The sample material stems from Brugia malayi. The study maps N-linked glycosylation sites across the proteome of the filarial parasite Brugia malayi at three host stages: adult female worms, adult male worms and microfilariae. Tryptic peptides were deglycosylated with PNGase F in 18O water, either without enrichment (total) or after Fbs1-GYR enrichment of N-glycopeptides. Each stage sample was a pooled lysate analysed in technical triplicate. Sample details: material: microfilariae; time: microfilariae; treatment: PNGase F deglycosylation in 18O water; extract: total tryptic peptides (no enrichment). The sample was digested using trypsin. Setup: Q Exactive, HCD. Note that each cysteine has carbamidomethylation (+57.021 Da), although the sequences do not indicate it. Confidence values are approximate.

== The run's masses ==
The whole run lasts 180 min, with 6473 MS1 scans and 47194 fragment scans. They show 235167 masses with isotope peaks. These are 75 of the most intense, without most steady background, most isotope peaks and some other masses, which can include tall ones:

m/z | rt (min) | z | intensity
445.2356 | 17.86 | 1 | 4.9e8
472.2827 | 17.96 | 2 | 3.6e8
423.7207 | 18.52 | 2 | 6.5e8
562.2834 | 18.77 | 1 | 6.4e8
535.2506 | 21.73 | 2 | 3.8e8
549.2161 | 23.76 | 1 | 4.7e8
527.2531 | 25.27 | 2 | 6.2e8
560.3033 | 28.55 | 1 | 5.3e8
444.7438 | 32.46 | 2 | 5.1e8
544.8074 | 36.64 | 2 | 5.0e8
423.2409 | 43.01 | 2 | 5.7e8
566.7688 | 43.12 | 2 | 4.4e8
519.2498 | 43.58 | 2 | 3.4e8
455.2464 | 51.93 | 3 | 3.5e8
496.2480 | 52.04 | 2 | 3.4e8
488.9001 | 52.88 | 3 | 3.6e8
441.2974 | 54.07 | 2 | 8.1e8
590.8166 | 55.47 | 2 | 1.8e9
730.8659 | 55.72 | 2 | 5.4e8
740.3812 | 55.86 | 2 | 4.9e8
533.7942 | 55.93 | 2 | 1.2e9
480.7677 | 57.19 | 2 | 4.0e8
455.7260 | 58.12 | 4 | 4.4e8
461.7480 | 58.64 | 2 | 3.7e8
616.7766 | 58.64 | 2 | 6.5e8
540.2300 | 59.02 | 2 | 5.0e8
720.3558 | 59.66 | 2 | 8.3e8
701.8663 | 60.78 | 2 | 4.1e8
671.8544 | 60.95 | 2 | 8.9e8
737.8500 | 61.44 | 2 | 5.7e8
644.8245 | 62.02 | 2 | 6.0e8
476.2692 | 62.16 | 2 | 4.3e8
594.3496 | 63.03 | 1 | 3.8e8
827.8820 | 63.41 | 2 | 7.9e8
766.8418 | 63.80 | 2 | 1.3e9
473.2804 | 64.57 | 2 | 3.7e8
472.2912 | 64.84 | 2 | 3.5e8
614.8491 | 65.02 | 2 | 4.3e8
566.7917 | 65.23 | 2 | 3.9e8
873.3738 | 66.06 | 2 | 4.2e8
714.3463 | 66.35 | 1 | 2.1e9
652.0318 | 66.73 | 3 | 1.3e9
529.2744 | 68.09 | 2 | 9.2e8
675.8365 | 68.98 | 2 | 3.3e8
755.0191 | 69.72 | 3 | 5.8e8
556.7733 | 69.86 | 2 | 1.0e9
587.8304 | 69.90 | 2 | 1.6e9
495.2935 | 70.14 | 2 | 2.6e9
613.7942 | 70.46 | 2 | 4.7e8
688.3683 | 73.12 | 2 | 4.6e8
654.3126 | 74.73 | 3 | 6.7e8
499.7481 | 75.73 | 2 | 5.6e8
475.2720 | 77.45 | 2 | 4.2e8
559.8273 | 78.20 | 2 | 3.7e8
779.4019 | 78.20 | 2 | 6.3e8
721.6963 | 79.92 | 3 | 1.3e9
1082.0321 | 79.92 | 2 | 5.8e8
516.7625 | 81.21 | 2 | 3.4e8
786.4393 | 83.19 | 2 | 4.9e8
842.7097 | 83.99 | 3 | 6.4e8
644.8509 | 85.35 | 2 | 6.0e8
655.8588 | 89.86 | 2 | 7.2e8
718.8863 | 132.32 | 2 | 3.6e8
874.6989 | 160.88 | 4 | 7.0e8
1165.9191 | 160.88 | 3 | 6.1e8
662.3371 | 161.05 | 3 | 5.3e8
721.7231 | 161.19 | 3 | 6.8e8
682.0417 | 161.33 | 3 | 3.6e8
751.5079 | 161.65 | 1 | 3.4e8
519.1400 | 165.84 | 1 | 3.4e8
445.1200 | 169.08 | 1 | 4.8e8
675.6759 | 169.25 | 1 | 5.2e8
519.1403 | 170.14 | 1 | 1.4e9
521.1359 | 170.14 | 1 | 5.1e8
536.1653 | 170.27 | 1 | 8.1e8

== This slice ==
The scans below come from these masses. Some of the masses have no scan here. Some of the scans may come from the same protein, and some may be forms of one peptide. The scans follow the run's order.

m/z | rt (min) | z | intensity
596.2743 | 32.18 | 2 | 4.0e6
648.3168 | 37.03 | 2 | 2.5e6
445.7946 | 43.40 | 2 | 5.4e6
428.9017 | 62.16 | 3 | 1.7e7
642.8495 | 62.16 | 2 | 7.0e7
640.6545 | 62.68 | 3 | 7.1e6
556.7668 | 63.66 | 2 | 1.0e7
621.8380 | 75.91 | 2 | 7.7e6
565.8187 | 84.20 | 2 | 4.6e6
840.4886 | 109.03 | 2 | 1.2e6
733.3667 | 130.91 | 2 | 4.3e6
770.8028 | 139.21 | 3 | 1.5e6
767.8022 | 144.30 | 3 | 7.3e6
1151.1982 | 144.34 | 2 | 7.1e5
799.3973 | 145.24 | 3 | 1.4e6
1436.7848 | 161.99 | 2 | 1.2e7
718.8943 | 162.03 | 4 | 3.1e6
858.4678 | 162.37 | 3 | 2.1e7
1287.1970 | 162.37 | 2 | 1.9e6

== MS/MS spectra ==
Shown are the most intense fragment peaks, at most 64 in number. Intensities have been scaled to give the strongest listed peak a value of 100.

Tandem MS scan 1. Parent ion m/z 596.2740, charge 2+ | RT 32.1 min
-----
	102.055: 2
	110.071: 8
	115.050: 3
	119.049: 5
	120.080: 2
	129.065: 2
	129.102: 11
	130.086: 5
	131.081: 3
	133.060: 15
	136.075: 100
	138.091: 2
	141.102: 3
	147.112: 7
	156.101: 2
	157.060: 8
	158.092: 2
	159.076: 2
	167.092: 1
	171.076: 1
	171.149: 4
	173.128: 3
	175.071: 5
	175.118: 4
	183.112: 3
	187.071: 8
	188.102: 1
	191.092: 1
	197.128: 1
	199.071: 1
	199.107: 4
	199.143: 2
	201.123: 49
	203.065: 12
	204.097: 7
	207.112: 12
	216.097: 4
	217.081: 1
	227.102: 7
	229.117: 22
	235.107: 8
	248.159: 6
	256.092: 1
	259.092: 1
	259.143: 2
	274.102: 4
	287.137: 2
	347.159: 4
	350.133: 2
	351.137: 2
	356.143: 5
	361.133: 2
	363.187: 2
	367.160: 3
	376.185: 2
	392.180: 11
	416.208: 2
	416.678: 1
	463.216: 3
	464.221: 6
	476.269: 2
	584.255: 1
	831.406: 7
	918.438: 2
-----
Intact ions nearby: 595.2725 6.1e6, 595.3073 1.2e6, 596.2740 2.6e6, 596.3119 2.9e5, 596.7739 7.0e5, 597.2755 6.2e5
Ion assignments: 203.065 (b2) | 129.102 (y1-H2O) | 831.406 (y7) | 147.112 (y1) | 248.159 (y2) | 175.071 (a2) | 130.086 (y1-NH3) | 274.102 (b3) | 102.055 (imm(E)) | 363.187 (y3) | 918.438 (y8) | 416.208 (y7(2+)) | 476.269 (y4) | 361.133 (b4) | 256.092 (b3-H2O)
First choice: SDASPEEIDTK [0.90]
Protein: Bm1694, isoform a (bma-sart-3, A0A0J9XU65)

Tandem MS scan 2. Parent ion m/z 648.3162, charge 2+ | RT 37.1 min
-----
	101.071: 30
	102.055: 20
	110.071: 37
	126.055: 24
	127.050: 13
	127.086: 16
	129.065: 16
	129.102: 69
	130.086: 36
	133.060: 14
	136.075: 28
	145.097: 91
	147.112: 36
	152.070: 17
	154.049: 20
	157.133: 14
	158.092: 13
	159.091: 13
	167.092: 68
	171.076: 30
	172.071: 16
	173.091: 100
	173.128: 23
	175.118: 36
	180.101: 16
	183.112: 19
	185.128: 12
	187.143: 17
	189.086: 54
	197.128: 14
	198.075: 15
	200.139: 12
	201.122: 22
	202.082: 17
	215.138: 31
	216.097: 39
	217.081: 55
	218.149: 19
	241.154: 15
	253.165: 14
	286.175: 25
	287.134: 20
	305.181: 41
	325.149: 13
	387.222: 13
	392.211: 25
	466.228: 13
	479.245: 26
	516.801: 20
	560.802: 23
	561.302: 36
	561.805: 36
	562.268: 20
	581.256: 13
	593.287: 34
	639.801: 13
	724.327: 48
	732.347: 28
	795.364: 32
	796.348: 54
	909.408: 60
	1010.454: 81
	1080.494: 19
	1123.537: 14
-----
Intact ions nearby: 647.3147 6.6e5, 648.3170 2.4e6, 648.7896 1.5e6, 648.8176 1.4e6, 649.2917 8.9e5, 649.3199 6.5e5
Ion assignments: 173.091 (b2) | 145.097 (a2) | 1010.454 (y10) | 129.102 (y1-H2O) | 909.408 (y9) | 724.327 (y7) | 305.181 (y3) | 130.086 (y1-NH3) | 147.112 (y1) | 593.287 (y6) | 795.364 (y8) | 479.245 (y5) | 286.175 (b3) | 392.211 (y4) | 287.134 (TNA internal) | 562.268 (y11(2+)) | 1123.537 (y11) | 387.222 (b4) | 639.801 (parent-NH3(2+))
First choice: TAITNAMNSSGTK [0.99]
Protein: Enoyl-[acyl-carrier-protein] reductase, mitochondrial (bma-mecr-1, A0A0I9R2T9)

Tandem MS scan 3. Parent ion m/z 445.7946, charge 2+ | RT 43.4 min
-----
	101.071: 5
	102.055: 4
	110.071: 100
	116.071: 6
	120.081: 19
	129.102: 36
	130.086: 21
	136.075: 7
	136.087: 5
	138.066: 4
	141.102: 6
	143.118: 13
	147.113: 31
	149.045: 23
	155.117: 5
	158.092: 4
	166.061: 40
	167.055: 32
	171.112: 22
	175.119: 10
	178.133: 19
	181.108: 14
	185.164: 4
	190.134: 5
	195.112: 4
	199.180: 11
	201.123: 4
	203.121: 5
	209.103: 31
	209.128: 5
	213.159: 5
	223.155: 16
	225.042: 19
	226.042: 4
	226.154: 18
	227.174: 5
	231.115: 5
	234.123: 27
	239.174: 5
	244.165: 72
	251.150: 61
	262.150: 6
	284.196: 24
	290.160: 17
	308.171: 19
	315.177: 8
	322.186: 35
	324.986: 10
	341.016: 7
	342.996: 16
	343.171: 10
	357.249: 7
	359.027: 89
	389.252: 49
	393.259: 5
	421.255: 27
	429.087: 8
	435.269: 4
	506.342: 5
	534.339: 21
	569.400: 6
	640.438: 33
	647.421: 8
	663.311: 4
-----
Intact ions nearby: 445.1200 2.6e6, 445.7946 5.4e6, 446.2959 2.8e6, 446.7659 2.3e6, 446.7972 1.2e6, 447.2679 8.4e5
Ion assignments: 110.071 (imm(H)) | 244.165 (y2) | 251.150 (b2) | 389.252 (y7(2+)) | 129.102 (y1-H2O) | 322.186 (b3) | 640.438 (y6) | 209.103 (HA internal) | 147.113 (y1) | 421.255 (b4) | 284.196 (AVL internal) | 171.112 (AV internal) | 534.339 (b5) | 130.086 (y1-NH3) | 308.171 (HAV internal) | 226.154 (y2-H2O) | 223.155 (a2) | 181.108 (HA-CO internal) | 143.118 (AV-CO internal) | 199.180 (LL-CO internal) | 647.421 (b6) | 357.249 (y3) | 569.400 (y5) | 506.342 (a5) | 393.259 (a4) | 227.174 (LL internal) | 213.159 (VL internal) | 185.164 (VL-CO internal)
First choice: IHAVLLPK [0.99]
Protein: a variant or close relative of Histone H2A (Bm9762, A0A4E9FLE5)

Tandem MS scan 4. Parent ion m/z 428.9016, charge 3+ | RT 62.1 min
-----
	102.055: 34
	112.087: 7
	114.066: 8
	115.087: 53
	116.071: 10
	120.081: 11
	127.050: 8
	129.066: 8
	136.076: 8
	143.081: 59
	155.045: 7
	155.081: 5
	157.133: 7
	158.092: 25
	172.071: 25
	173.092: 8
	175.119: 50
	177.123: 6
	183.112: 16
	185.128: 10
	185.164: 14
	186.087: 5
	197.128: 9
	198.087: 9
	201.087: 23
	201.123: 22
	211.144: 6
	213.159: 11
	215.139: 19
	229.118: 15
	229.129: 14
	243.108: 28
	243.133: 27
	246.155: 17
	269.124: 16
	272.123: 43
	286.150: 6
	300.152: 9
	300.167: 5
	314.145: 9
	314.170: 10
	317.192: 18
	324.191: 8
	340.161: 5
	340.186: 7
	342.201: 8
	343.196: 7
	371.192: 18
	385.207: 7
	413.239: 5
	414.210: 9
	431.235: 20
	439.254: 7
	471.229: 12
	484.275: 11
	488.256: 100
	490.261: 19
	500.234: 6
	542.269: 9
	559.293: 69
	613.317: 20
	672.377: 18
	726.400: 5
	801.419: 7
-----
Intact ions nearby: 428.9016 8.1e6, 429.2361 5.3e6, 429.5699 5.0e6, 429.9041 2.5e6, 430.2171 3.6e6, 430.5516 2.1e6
Ion assignments: 488.256 (y5) | 559.293 (y6) | 143.081 (b2) | 115.087 (a2) | 175.119 (y1) | 272.123 (b3) | 102.055 (imm(E)) | 243.108 (AGN internal) | 243.133 (LE internal) | 158.092 (y1-NH3) | 172.071 (GN internal) | 201.087 (AE internal) | 201.123 (EV-CO internal) | 613.317 (b6) | 431.235 (y4) | 215.139 (LE-CO internal) | 672.377 (y7) | 317.192 (y3) | 371.192 (b4) | 246.155 (y2) | 229.118 (EV internal) | 185.164 (VL-CO internal) | 229.129 (y2-NH3) | 471.229 (y5-NH3) | 484.275 (b5) | 213.159 (VL internal) | 185.128 (LA internal) | 314.170 (ELA internal) | 414.210 (y4-NH3) | 542.269 (y6-NH3) | 314.145 (AGNA internal) | 342.201 (EVL internal) | 173.092 (AE-CO internal) | 324.191 (EVL-H2O internal) | 129.066 (AG internal) | 343.196 (a4) | 112.087 (imm(R-NH3)) | 157.133 (LA-CO internal) | 801.419 (y8) | 413.239 (AEVL internal) | 726.400 (b7) | 186.087 (NA internal) | 300.167 (y3-NH3)
First choice: AAEVLELAGNAAR [0.99]
Protein: Histone H2A (Bm9762, A0A4E9FLE5)

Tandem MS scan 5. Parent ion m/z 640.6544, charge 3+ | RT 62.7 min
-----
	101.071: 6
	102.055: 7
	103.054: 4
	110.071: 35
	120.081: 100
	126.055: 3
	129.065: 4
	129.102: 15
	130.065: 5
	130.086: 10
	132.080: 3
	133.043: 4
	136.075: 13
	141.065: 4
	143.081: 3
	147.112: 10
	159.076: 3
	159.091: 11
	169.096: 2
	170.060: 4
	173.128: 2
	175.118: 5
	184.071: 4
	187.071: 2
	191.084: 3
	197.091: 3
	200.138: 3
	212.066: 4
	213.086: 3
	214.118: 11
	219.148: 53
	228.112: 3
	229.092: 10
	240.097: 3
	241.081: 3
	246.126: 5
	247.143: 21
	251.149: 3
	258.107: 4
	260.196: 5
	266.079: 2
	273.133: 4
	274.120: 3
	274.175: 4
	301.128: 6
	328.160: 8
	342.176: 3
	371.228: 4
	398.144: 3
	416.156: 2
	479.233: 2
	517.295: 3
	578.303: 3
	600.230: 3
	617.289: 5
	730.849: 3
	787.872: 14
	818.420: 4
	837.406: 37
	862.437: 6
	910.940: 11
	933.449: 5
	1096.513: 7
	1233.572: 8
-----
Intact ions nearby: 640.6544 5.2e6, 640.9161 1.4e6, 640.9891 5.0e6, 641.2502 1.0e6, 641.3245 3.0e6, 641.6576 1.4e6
Ion assignments: 120.081 (imm(F)) | 219.148 (a2) | 837.406 (y14(2+)) | 110.071 (imm(H)) | 247.143 (b2) | 129.102 (y1-H2O) | 787.872 (y13(2+)) | 136.075 (imm(Y)) | 910.940 (y15(2+)) | 214.118 (VN internal) | 130.086 (y1-NH3) | 229.092 (NN internal) | 147.112 (y1) | 328.160 (VNN internal) | 1233.572 (y10) | 102.055 (imm(E)) | 1096.513 (y9) | 101.071 (imm(Q)) | 301.128 (HY internal) | 933.449 (y8) | 260.196 (y2) | 617.289 (y10(2+)) | 273.133 (HY-CO internal) | 258.107 (EQ internal) | 371.228 (y3-NH3) | 818.420 (y7) | 251.149 (IH internal) | 517.295 (y4) | 159.076 (DA-CO internal) | 342.176 (NNI internal) | 240.097 (EQ-H2O internal) | 730.849 (y12(2+)) | 416.156 (HYD internal) | 479.233 (NNIH internal) | 187.071 (DA internal)
First choice: VFVNNIHYDATEEQLK [0.99]
Protein: Bm1694, isoform a (bma-sart-3, A0A0J9XU65)

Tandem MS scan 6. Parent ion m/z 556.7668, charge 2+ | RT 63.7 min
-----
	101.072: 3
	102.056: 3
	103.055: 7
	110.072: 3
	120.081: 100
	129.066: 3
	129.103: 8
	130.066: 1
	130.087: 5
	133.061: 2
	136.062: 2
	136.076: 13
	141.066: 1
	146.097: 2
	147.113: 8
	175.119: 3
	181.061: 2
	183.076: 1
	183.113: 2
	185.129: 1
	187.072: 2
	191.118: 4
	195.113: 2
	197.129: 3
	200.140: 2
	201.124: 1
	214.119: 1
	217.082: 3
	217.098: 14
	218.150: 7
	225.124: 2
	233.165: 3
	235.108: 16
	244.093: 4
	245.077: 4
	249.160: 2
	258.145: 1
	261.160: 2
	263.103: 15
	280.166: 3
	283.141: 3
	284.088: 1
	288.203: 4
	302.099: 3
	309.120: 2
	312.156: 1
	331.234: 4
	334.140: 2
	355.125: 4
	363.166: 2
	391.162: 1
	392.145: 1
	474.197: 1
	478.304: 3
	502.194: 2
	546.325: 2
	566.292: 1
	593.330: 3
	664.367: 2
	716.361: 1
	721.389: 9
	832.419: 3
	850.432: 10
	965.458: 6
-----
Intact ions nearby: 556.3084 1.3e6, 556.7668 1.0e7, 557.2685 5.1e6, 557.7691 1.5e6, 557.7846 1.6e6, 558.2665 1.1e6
Ion assignments: 120.081 (imm(F)) | 235.108 (a2) | 263.103 (b2) | 850.432 (y8) | 721.389 (y7) | 129.103 (y1-H2O) | 147.113 (y1) | 218.150 (y2) | 965.458 (y9) | 130.087 (y1-NH3) | 244.093 (GAD internal) | 331.234 (y3) | 245.077 (DE internal) | 478.304 (y4) | 129.066 (GA internal) | 217.082 (DE-CO internal) | 832.419 (y8-H2O) | 101.072 (GA-CO internal) | 593.330 (y5) | 302.099 (DEG internal) | 233.165 (FL-CO internal) | 102.056 (imm(E)) | 187.072 (EG internal) | 664.367 (y6) | 200.140 (y2-H2O) | 334.140 (ADF internal) | 502.194 (b5-H2O) | 261.160 (FL internal) | 392.145 (b3) | 391.162 (GADF internal) | 185.129 (LA internal) | 284.088 (DEG-H2O internal) | 201.124 (y2-NH3)
First choice: FDEGADFLAK [0.99]
Protein: Bm1694, isoform a (bma-sart-3, A0A0J9XU65)

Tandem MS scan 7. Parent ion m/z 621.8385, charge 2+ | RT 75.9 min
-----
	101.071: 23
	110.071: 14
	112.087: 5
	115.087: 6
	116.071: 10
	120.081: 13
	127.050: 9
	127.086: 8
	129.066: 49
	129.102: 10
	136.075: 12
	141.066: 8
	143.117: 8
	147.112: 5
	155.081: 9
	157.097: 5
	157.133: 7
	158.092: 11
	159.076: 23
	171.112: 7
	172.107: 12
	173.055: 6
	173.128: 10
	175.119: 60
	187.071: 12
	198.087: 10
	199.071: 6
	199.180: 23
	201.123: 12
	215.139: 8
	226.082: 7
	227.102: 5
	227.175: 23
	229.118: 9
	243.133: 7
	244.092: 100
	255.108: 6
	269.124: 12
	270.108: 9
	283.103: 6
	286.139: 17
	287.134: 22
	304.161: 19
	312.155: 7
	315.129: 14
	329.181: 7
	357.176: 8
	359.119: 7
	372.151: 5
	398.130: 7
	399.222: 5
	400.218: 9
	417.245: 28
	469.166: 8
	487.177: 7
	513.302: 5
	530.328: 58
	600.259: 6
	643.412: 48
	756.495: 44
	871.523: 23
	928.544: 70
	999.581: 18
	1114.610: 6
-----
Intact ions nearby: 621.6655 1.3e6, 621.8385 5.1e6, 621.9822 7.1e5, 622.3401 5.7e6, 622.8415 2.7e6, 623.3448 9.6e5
Ion assignments: 244.092 (b3) | 928.544 (y8) | 175.119 (y1) | 530.328 (y4) | 129.066 (b2) | 643.412 (y5) | 756.495 (y6) | 417.245 (y3) | 101.071 (a2) | 871.523 (y7) | 199.180 (LI-CO internal) | 227.175 (LI internal) | 159.076 (DA-CO internal) | 287.134 (y2-NH3) | 304.161 (y2) | 999.581 (y9) | 286.139 (GDL internal) | 315.129 (b4) | 201.123 (DL-CO internal) | 187.071 (DA internal) | 158.092 (y1-NH3) | 400.218 (y3-NH3) | 229.118 (DL internal) | 469.166 (b6-H2O) | 357.176 (AGDL internal) | 215.139 (LE-CO internal) | 243.133 (LE internal) | 359.119 (DAGD internal) | 487.177 (b6) | 226.082 (b3-H2O) | 1114.610 (y10) | 600.259 (b7) | 173.055 (GD internal) | 399.222 (GDLI internal) | 112.087 (imm(R-NH3)) | 513.302 (y4-NH3) | 372.151 (b5)
First choice: AGDAGDLILLER [0.99]
Protein: Bm1694, isoform a (bma-sart-3, A0A0J9XU65)

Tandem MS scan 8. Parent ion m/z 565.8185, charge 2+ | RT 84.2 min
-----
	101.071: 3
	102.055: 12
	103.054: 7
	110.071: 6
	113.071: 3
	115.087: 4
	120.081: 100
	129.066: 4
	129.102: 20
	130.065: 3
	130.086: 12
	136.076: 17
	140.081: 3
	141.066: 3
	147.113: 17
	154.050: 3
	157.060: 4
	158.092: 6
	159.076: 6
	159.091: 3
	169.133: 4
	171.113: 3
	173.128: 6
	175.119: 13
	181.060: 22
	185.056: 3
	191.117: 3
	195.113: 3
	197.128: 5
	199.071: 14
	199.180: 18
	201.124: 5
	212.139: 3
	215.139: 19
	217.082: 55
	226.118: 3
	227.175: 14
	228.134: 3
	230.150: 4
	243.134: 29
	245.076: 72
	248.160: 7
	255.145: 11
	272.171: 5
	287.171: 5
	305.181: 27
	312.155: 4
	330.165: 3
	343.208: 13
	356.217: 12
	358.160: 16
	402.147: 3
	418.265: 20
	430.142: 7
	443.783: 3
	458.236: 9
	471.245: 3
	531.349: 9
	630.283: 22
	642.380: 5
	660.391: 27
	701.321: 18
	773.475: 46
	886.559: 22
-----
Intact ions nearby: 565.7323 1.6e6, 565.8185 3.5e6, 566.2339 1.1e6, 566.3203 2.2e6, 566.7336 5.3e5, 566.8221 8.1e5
Ion assignments: 245.076 (b2) | 217.082 (a2) | 773.475 (y7) | 243.134 (EI internal) | 305.181 (y3) | 660.391 (y6) | 886.559 (y8) | 418.265 (y4) | 129.102 (y1-H2O) | 215.139 (EI-CO internal) | 199.180 (IL-CO internal) | 147.113 (y1) | 358.160 (b3) | 227.175 (IL internal) | 102.055 (imm(E)) | 356.217 (EIL internal) | 130.086 (y1-NH3) | 531.349 (y5) | 248.160 (y2) | 159.076 (GT internal) | 287.171 (y3-H2O) | 642.380 (y6-H2O) | 230.150 (y2-H2O) | 171.113 (IG internal) | 141.066 (GT-H2O internal) | 330.165 (a3) | 471.245 (b4) | 443.783 (y8(2+))
First choice: DEILEIIGTK [0.99]
Protein: Density-regulated protein (Bm14035, A0A0K0J012)

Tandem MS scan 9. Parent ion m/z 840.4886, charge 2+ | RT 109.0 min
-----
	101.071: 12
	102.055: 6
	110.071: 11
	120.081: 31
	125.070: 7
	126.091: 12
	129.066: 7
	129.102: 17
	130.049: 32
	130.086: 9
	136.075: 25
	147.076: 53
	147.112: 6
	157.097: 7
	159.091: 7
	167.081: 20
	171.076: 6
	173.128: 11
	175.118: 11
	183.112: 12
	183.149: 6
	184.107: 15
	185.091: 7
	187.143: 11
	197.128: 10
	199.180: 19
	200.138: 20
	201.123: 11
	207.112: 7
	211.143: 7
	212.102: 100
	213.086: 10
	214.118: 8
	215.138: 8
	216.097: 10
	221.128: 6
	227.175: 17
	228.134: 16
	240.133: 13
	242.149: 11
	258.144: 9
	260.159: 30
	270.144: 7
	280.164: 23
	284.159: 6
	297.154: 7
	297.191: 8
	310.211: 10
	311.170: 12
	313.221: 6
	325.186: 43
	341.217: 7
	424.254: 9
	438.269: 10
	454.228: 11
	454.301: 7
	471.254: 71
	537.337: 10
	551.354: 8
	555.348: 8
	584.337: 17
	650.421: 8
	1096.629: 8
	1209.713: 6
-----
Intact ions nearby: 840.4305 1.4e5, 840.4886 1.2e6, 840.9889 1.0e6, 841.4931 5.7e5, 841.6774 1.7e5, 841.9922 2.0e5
Ion assignments: 471.254 (y4) | 147.076 (y1) | 325.186 (LPN internal) | 130.049 (y1-NH3) | 260.159 (y2) | 199.180 (a2) | 584.337 (y5) | 227.175 (b2) | 228.134 (AGV internal) | 240.133 (GVT-H2O internal) | 101.071 (imm(Q)) | 242.149 (y2-H2O) | 454.228 (y4-NH3) | 438.269 (LPNI internal) | 537.337 (b6-H2O) | 310.211 (VLP internal) | 258.144 (GVT internal) | 424.254 (VLPN internal) | 1096.629 (b12) | 555.348 (b6) | 214.118 (GGV internal) | 650.421 (b7-H2O) | 341.217 (LAGV internal) | 454.301 (b5) | 129.066 (y1-H2O) | 1209.713 (b13)
First choice: LLAGVTISQGGVLPNIQ [0.90]
Protein: a variant or close relative of Histone H2A (Bm9762, A0A4E9FLE5)

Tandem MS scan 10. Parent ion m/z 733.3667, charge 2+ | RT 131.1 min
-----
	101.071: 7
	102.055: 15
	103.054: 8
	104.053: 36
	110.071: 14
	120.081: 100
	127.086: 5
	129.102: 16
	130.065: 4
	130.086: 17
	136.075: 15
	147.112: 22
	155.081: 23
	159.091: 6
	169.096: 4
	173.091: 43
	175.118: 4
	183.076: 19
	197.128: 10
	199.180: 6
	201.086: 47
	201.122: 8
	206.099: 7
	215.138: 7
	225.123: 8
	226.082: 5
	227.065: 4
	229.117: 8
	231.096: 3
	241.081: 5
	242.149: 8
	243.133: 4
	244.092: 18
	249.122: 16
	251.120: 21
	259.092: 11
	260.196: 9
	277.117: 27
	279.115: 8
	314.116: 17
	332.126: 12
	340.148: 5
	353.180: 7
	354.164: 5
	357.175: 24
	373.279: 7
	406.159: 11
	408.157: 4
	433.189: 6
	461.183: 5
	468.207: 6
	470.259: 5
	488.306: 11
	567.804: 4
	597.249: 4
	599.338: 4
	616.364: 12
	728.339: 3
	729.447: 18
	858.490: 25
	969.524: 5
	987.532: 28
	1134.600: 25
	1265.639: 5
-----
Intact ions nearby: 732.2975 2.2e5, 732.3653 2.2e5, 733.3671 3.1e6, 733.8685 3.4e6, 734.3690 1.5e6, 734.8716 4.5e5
Ion assignments: 120.081 (imm(F)) | 201.086 (b2) | 173.091 (a2) | 104.053 (imm(M)) | 987.532 (y8) | 277.117 (FE internal) | 858.490 (y7) | 1134.600 (y9) | 357.175 (LQD internal) | 147.112 (y1) | 251.120 (MF-CO internal) | 183.076 (b2-H2O) | 244.092 (QD internal) | 729.447 (y6) | 130.086 (y1-NH3) | 314.116 (b3-H2O) | 129.102 (y1-H2O) | 249.122 (FE-CO internal) | 102.055 (a1) | 332.126 (b3) | 616.364 (y5) | 488.306 (y4) | 259.092 (EE internal) | 406.159 (FEE internal) | 260.196 (y2) | 229.117 (DL internal) | 201.122 (DL-CO internal) | 279.115 (MF internal) | 242.149 (LQ internal) | 225.123 (EL-H2O internal) | 373.279 (y3) | 215.138 (EL-CO internal) | 101.071 (imm(Q)) | 969.524 (y8-H2O) | 461.183 (b4-H2O) | 470.259 (LQDL internal) | 241.081 (EE-H2O internal) | 1265.639 (y10) | 567.804 (y9(2+)) | 243.133 (EL internal) | 408.157 (MFE internal) | 599.338 (y5-NH3) | 231.096 (EE-CO internal)
First choice: EAMFEELQDLIK [0.99]
Protein: Enoyl-[acyl-carrier-protein] reductase, mitochondrial (bma-mecr-1, A0A0I9R2T9)

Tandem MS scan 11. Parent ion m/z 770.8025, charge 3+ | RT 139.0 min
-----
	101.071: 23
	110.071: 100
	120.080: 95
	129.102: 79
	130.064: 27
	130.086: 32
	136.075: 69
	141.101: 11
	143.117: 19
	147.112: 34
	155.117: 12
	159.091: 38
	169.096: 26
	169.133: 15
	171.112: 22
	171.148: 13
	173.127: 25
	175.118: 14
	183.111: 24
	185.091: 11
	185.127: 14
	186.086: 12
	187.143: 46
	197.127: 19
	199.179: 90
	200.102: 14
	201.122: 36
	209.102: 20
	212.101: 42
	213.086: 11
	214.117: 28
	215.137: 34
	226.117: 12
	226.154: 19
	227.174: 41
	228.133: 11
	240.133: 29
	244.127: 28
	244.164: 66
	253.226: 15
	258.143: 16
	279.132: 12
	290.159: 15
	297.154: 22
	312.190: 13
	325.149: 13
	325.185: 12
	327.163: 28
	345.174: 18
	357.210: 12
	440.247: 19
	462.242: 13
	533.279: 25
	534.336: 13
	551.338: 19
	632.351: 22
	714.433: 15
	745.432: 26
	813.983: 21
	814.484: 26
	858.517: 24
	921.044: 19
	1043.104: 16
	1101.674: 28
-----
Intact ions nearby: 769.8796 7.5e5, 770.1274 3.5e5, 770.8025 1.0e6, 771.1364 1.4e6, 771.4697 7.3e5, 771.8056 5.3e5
Ion assignments: 110.071 (imm(H)) | 199.179 (a2) | 129.102 (y1-H2O) | 244.164 (y2) | 227.174 (b2) | 147.112 (y1) | 130.086 (y1-NH3) | 240.133 (LSG-H2O internal) | 214.117 (GGV internal) | 244.127 (SGV internal) | 1101.674 (y10) | 814.484 (y16(2+) 13C) | 533.279 (PNIHA internal) | 101.071 (imm(Q)) | 632.351 (PNIHAV internal) | 813.983 (y16(2+)) | 226.154 (y2-H2O) | 551.338 (y10(2+)) | 345.174 (SGVT internal) | 258.143 (LSG internal) | 714.433 (y14(2+)) | 462.242 (PNIH internal) | 325.185 (LPN internal) | 226.117 (SGV-H2O internal) | 357.210 (LSGV internal)
First choice: LLSGVTIAQGGVLPNIHAVLLPK [0.90]
Protein: a variant or close relative of Histone H2A (Bm9762, A0A4E9FLE5)

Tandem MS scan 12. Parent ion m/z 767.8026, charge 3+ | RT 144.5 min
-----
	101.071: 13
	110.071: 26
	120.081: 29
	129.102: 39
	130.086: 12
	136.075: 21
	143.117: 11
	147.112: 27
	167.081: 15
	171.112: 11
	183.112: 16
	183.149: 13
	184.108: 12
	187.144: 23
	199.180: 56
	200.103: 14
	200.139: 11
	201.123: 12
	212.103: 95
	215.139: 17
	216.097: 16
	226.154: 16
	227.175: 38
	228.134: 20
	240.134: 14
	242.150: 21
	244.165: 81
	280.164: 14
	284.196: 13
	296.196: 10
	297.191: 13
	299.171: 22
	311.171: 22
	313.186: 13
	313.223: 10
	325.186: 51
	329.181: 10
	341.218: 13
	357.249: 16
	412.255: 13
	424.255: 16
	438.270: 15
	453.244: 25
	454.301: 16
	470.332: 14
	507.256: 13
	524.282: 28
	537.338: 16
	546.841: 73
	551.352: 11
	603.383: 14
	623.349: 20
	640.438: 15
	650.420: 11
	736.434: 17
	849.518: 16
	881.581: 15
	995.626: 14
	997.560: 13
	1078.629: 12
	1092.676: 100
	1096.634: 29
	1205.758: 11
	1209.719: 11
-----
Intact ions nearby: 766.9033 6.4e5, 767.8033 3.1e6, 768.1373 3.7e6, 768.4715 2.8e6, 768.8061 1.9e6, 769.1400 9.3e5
Compared with scan 9, this peptide measures about 621.42 Da heavier. Shared peaks include that scan's b2, b5, b12 and b13. Shifted by that mass: that scan's y2 to 881.581 (y8 here), y4 to 1092.676 (y10 here), y5 to 1205.758 (y11 here).
Ion assignments: 1092.676 (y10) | 212.103 (PN internal) | 244.165 (y2) | 546.841 (y10(2+)) | 199.180 (a2) | 325.186 (LPN internal) | 129.102 (y1-H2O) | 227.175 (b2) | 1096.634 (b12) | 524.282 (PNIQA internal) | 147.112 (y1) | 453.244 (PNIQ internal) | 187.144 (TI-CO internal) | 311.171 (ISQ-H2O internal) | 299.171 (QAV internal) | 242.150 (IQ internal) | 228.134 (NI internal) | 623.349 (PNIQAV internal) | 215.139 (TI internal) | 183.112 (VT-H2O internal) | 357.249 (y3) | 424.255 (VLPN internal) | 454.301 (b5) | 226.154 (y2-H2O) | 216.097 (SQ internal) | 537.338 (b6-H2O) | 640.438 (y6) | 438.270 (LPNI internal) | 881.581 (y8) | 995.626 (y9) | 470.332 (y4) | 603.383 (y11(2+)) | 200.103 (QA internal) | 101.071 (imm(Q)) | 341.218 (LAGV internal) | 997.560 (b11) | 313.186 (IQA internal) | 412.255 (IQAV internal) | 284.196 (AVL internal) | 201.123 (VT internal) | 1078.629 (b12-H2O) | 184.108 (PN-CO internal) | 130.086 (y1-NH3) | 1209.719 (b13) | 1205.758 (y11) | 650.420 (b7-H2O) | 143.117 (AV-CO internal) | 171.112 (AV internal) | 200.139 (NI-CO internal) | 329.181 (ISQ internal)
First choice: LLAGVTISQGGVLPNIQAVLLPK [0.99]
Protein: a variant or close relative of Histone H2A (Bm9762, A0A4E9FLE5)

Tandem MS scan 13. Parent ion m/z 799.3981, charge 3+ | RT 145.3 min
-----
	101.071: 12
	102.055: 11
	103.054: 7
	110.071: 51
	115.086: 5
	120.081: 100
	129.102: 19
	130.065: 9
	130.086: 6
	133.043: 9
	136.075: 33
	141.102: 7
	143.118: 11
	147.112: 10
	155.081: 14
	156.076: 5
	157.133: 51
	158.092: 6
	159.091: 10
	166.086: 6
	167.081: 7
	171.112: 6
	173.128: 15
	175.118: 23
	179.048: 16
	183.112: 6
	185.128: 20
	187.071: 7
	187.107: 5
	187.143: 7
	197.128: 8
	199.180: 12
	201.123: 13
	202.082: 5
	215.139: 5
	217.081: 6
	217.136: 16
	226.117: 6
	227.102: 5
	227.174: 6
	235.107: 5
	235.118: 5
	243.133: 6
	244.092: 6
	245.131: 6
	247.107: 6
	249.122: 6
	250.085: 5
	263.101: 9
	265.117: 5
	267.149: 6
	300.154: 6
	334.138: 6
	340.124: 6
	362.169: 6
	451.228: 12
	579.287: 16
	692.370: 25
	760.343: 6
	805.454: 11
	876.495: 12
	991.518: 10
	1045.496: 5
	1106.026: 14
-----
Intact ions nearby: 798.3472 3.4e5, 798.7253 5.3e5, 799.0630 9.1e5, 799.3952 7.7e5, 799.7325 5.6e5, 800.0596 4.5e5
Ion assignments: 120.081 (imm(F)) | 157.133 (a2) | 110.071 (imm(H)) | 136.075 (imm(Y)) | 692.370 (y5) | 175.118 (y1) | 185.128 (b2) | 579.287 (y4) | 173.128 (TV-CO internal) | 201.123 (TV internal) | 876.495 (y7) | 199.180 (LI-CO internal) | 101.071 (imm(Q)) | 451.228 (y3) | 102.055 (imm(E)) | 805.454 (y6) | 991.518 (y8) | 263.101 (FD internal) | 187.071 (DA internal) | 227.174 (LI internal) | 334.138 (FDA internal) | 158.092 (y1-NH3) | 183.112 (TV-H2O internal) | 340.124 (SDH internal) | 226.117 (y3(2+)) | 247.107 (YT-H2O internal) | 362.169 (PYT internal) | 300.154 (DAL internal) | 202.082 (NS internal) | 265.117 (YT internal) | 235.107 (FD-CO internal) | 235.118 (HP internal)
First choice: AINSASDHPYTVFDALIQFER picked at isotope +2 [0.75]; AIN[+0.9840]SASDHPYTVFDALIQFER picked at isotope +1 [0.15]
Protein: Bm1694, isoform a (bma-sart-3, A0A0J9XU65)

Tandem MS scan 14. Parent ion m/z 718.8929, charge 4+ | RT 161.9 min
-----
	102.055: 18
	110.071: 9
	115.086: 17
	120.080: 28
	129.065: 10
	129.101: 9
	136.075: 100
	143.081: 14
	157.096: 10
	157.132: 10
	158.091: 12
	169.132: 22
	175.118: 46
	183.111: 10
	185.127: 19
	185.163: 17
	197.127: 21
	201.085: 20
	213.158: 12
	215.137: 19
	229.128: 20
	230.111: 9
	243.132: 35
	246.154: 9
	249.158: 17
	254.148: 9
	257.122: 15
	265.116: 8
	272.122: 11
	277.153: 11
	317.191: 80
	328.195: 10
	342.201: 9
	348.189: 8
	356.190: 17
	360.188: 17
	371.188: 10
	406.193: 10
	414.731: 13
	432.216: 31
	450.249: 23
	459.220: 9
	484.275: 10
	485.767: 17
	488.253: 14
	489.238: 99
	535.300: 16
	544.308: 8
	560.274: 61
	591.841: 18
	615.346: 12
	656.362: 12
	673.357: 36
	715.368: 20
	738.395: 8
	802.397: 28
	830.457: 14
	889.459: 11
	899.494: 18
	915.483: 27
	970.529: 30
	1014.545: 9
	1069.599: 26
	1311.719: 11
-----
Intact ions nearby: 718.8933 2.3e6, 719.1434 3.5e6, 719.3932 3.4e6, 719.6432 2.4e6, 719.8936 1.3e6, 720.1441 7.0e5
Relative to scan 4, the neutral mass is about 1587.86 Da heavier. Recurring here: scan 4's y1, y2 and y3.
Ion assignments: 136.075 (imm(Y)) | 489.238 (y5) | 317.191 (y3) | 560.274 (y6) | 175.118 (y1) | 673.357 (y7) | 243.132 (LE internal) | 432.216 (y4) | 970.529 (b11) | 802.397 (y8) | 915.483 (y9) | 1069.599 (b12) | 169.132 (PV-CO internal) | 197.127 (PV internal) | 229.128 (y2-NH3) | 201.085 (AE internal) | 715.368 (b8) | 185.127 (LA internal) | 215.137 (LE-CO internal) | 102.055 (imm(E)) | 899.494 (b10) | 115.086 (AA-CO internal) | 356.190 (b5) | 185.163 (VL-CO internal) | 249.158 (YL-CO internal) | 360.188 (PVY internal) | 257.122 (GAGA internal) | 143.081 (AA internal) | 615.346 (PVYLAA internal) | 158.091 (y1-NH3) | 213.158 (VL internal) | 277.153 (YL internal) | 1311.719 (b14) | 272.122 (AAE internal) | 328.195 (a5) | 406.193 (LEY internal) | 157.096 (b2) | 157.132 (LA-CO internal) | 129.065 (GA internal) | 371.188 (AAEV internal) | 129.101 (a2) | 342.201 (VLE internal) | 1014.545 (y10) | 246.154 (y2) | 348.189 (YLA internal) | 544.308 (PVYLA internal)
First choice: VGAGAPVYLAAVLEYLAAEVLELAGN[+0.9840]AAR [0.98]
Protein: Histone H2A (Bm9762, A0A4E9FLE5)

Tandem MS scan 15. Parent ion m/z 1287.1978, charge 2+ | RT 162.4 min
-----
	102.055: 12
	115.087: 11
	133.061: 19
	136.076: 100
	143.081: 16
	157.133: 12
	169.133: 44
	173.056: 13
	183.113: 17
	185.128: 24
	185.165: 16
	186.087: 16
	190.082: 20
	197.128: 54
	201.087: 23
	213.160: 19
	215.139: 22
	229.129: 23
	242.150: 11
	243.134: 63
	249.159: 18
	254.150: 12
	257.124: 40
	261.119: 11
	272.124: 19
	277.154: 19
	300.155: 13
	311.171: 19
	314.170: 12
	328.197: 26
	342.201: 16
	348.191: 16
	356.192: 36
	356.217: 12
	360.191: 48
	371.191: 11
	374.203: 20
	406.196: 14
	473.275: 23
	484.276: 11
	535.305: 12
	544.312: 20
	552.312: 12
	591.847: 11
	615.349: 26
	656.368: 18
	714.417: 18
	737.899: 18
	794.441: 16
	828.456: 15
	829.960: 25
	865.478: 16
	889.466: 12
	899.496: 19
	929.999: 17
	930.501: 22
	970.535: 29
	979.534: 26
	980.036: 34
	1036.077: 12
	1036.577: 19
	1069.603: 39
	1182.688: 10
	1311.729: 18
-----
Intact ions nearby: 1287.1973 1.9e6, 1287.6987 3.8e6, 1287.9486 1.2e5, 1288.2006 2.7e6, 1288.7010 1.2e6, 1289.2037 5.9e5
Against scan 14, this peptide measures about 299.16 Da lighter. Shared peaks include that scan's b5, b10, b11, b12 and b14. Moved by the same mass: scan 14's y5 to 190.082 (y2 here), y6 to 261.119 (y3 here), y7 to 374.203 (y4 here).
Ion assignments: 136.076 (imm(Y)) | 360.191 (PVY internal) | 257.124 (GAGA internal) | 1069.603 (b12) | 356.192 (b5) | 970.535 (b11) | 615.349 (PVYLAA internal) | 328.197 (a5) | 473.275 (PVYL internal) | 190.082 (y2) | 374.203 (y4) | 544.312 (PVYLA internal) | 133.061 (y1) | 899.496 (b10) | 272.124 (AAE internal) | 1311.729 (b14) | 348.191 (YLA internal) | 342.201 (VLE internal) | 186.087 (GAG internal) | 828.456 (b9) | 406.196 (LEY internal) | 173.056 (y2-NH3) | 300.155 (AEV internal) | 356.217 (LEL internal) | 552.312 (b7) | 102.055 (imm(E)) | 314.170 (ELA internal) | 242.150 (AAV internal) | 371.191 (AAEV internal) | 261.119 (y3) | 1182.688 (b13)
First choice: VGAGAPVYLAAVLEYLAAEVLELAGN [0.90]
Protein: Histone H2A (Bm9762, A0A4E9FLE5)

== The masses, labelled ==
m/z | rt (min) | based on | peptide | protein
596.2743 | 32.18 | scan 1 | SDASPEEIDTK | bma-sart-3
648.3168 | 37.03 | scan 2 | TAITNAMNSSGTK | bma-mecr-1
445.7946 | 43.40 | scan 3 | IHAVLLPK | a variant or close relative of Histone H2A (A0A4E9FLE5)
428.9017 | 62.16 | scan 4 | AAEVLELAGNAAR | Histone H2A (A0A4E9FLE5)
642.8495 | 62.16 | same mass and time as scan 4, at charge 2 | AAEVLELAGNAAR | Histone H2A (A0A4E9FLE5)
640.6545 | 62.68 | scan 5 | VFVNNIHYDATEEQLK | bma-sart-3
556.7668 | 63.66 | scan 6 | FDEGADFLAK | bma-sart-3
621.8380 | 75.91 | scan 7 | AGDAGDLILLER | bma-sart-3
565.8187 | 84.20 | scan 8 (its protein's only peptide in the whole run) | DEILEIIGTK | Density-regulated protein (A0A0K0J012) (rests on one peptide)
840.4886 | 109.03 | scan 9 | LLAGVTISQGGVLPNIQ | a variant or close relative of Histone H2A (A0A4E9FLE5)
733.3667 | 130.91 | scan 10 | EAMFEELQDLIK | bma-mecr-1
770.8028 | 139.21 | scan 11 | LLSGVTIAQGGVLPNIHAVLLPK | a variant or close relative of Histone H2A (A0A4E9FLE5)
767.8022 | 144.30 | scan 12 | LLAGVTISQGGVLPNIQAVLLPK | a variant or close relative of Histone H2A (A0A4E9FLE5)
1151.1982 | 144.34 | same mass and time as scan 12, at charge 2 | LLAGVTISQGGVLPNIQAVLLPK | a variant or close relative of Histone H2A (A0A4E9FLE5)
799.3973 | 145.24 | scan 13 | AINSASDHPYTVFDALIQFER picked at isotope +2 (uncertain) | bma-sart-3
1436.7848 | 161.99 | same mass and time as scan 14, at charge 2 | VGAGAPVYLAAVLEYLAAEVLELAGN[+0.9840]AAR | Histone H2A (A0A4E9FLE5)
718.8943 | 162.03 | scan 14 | VGAGAPVYLAAVLEYLAAEVLELAGN[+0.9840]AAR | Histone H2A (A0A4E9FLE5)
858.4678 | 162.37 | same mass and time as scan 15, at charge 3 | VGAGAPVYLAAVLEYLAAEVLELAGN | Histone H2A (A0A4E9FLE5)
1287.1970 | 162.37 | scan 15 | VGAGAPVYLAAVLEYLAAEVLELAGN | Histone H2A (A0A4E9FLE5)

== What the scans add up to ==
- Scans 1, 5, 6, 7 and 13: 5 peptides of Bm1694, isoform a (bma-sart-3, A0A0J9XU65). These scans cover residues 324-334, 378-387, 460-480, 707-722 and 764-775 of its 850 residues.
- Scans 2 and 10: 2 peptides of Enoyl-[acyl-carrier-protein] reductase, mitochondrial (bma-mecr-1, A0A0I9R2T9). These scans cover residues 303-314 and 333-345 of its 351 residues.
- Scans 3, 4, 9, 11, 12, 14 and 15: 7 peptides of Histone H2A (Bm9762, A0A4E9FLE5) or of its close relatives.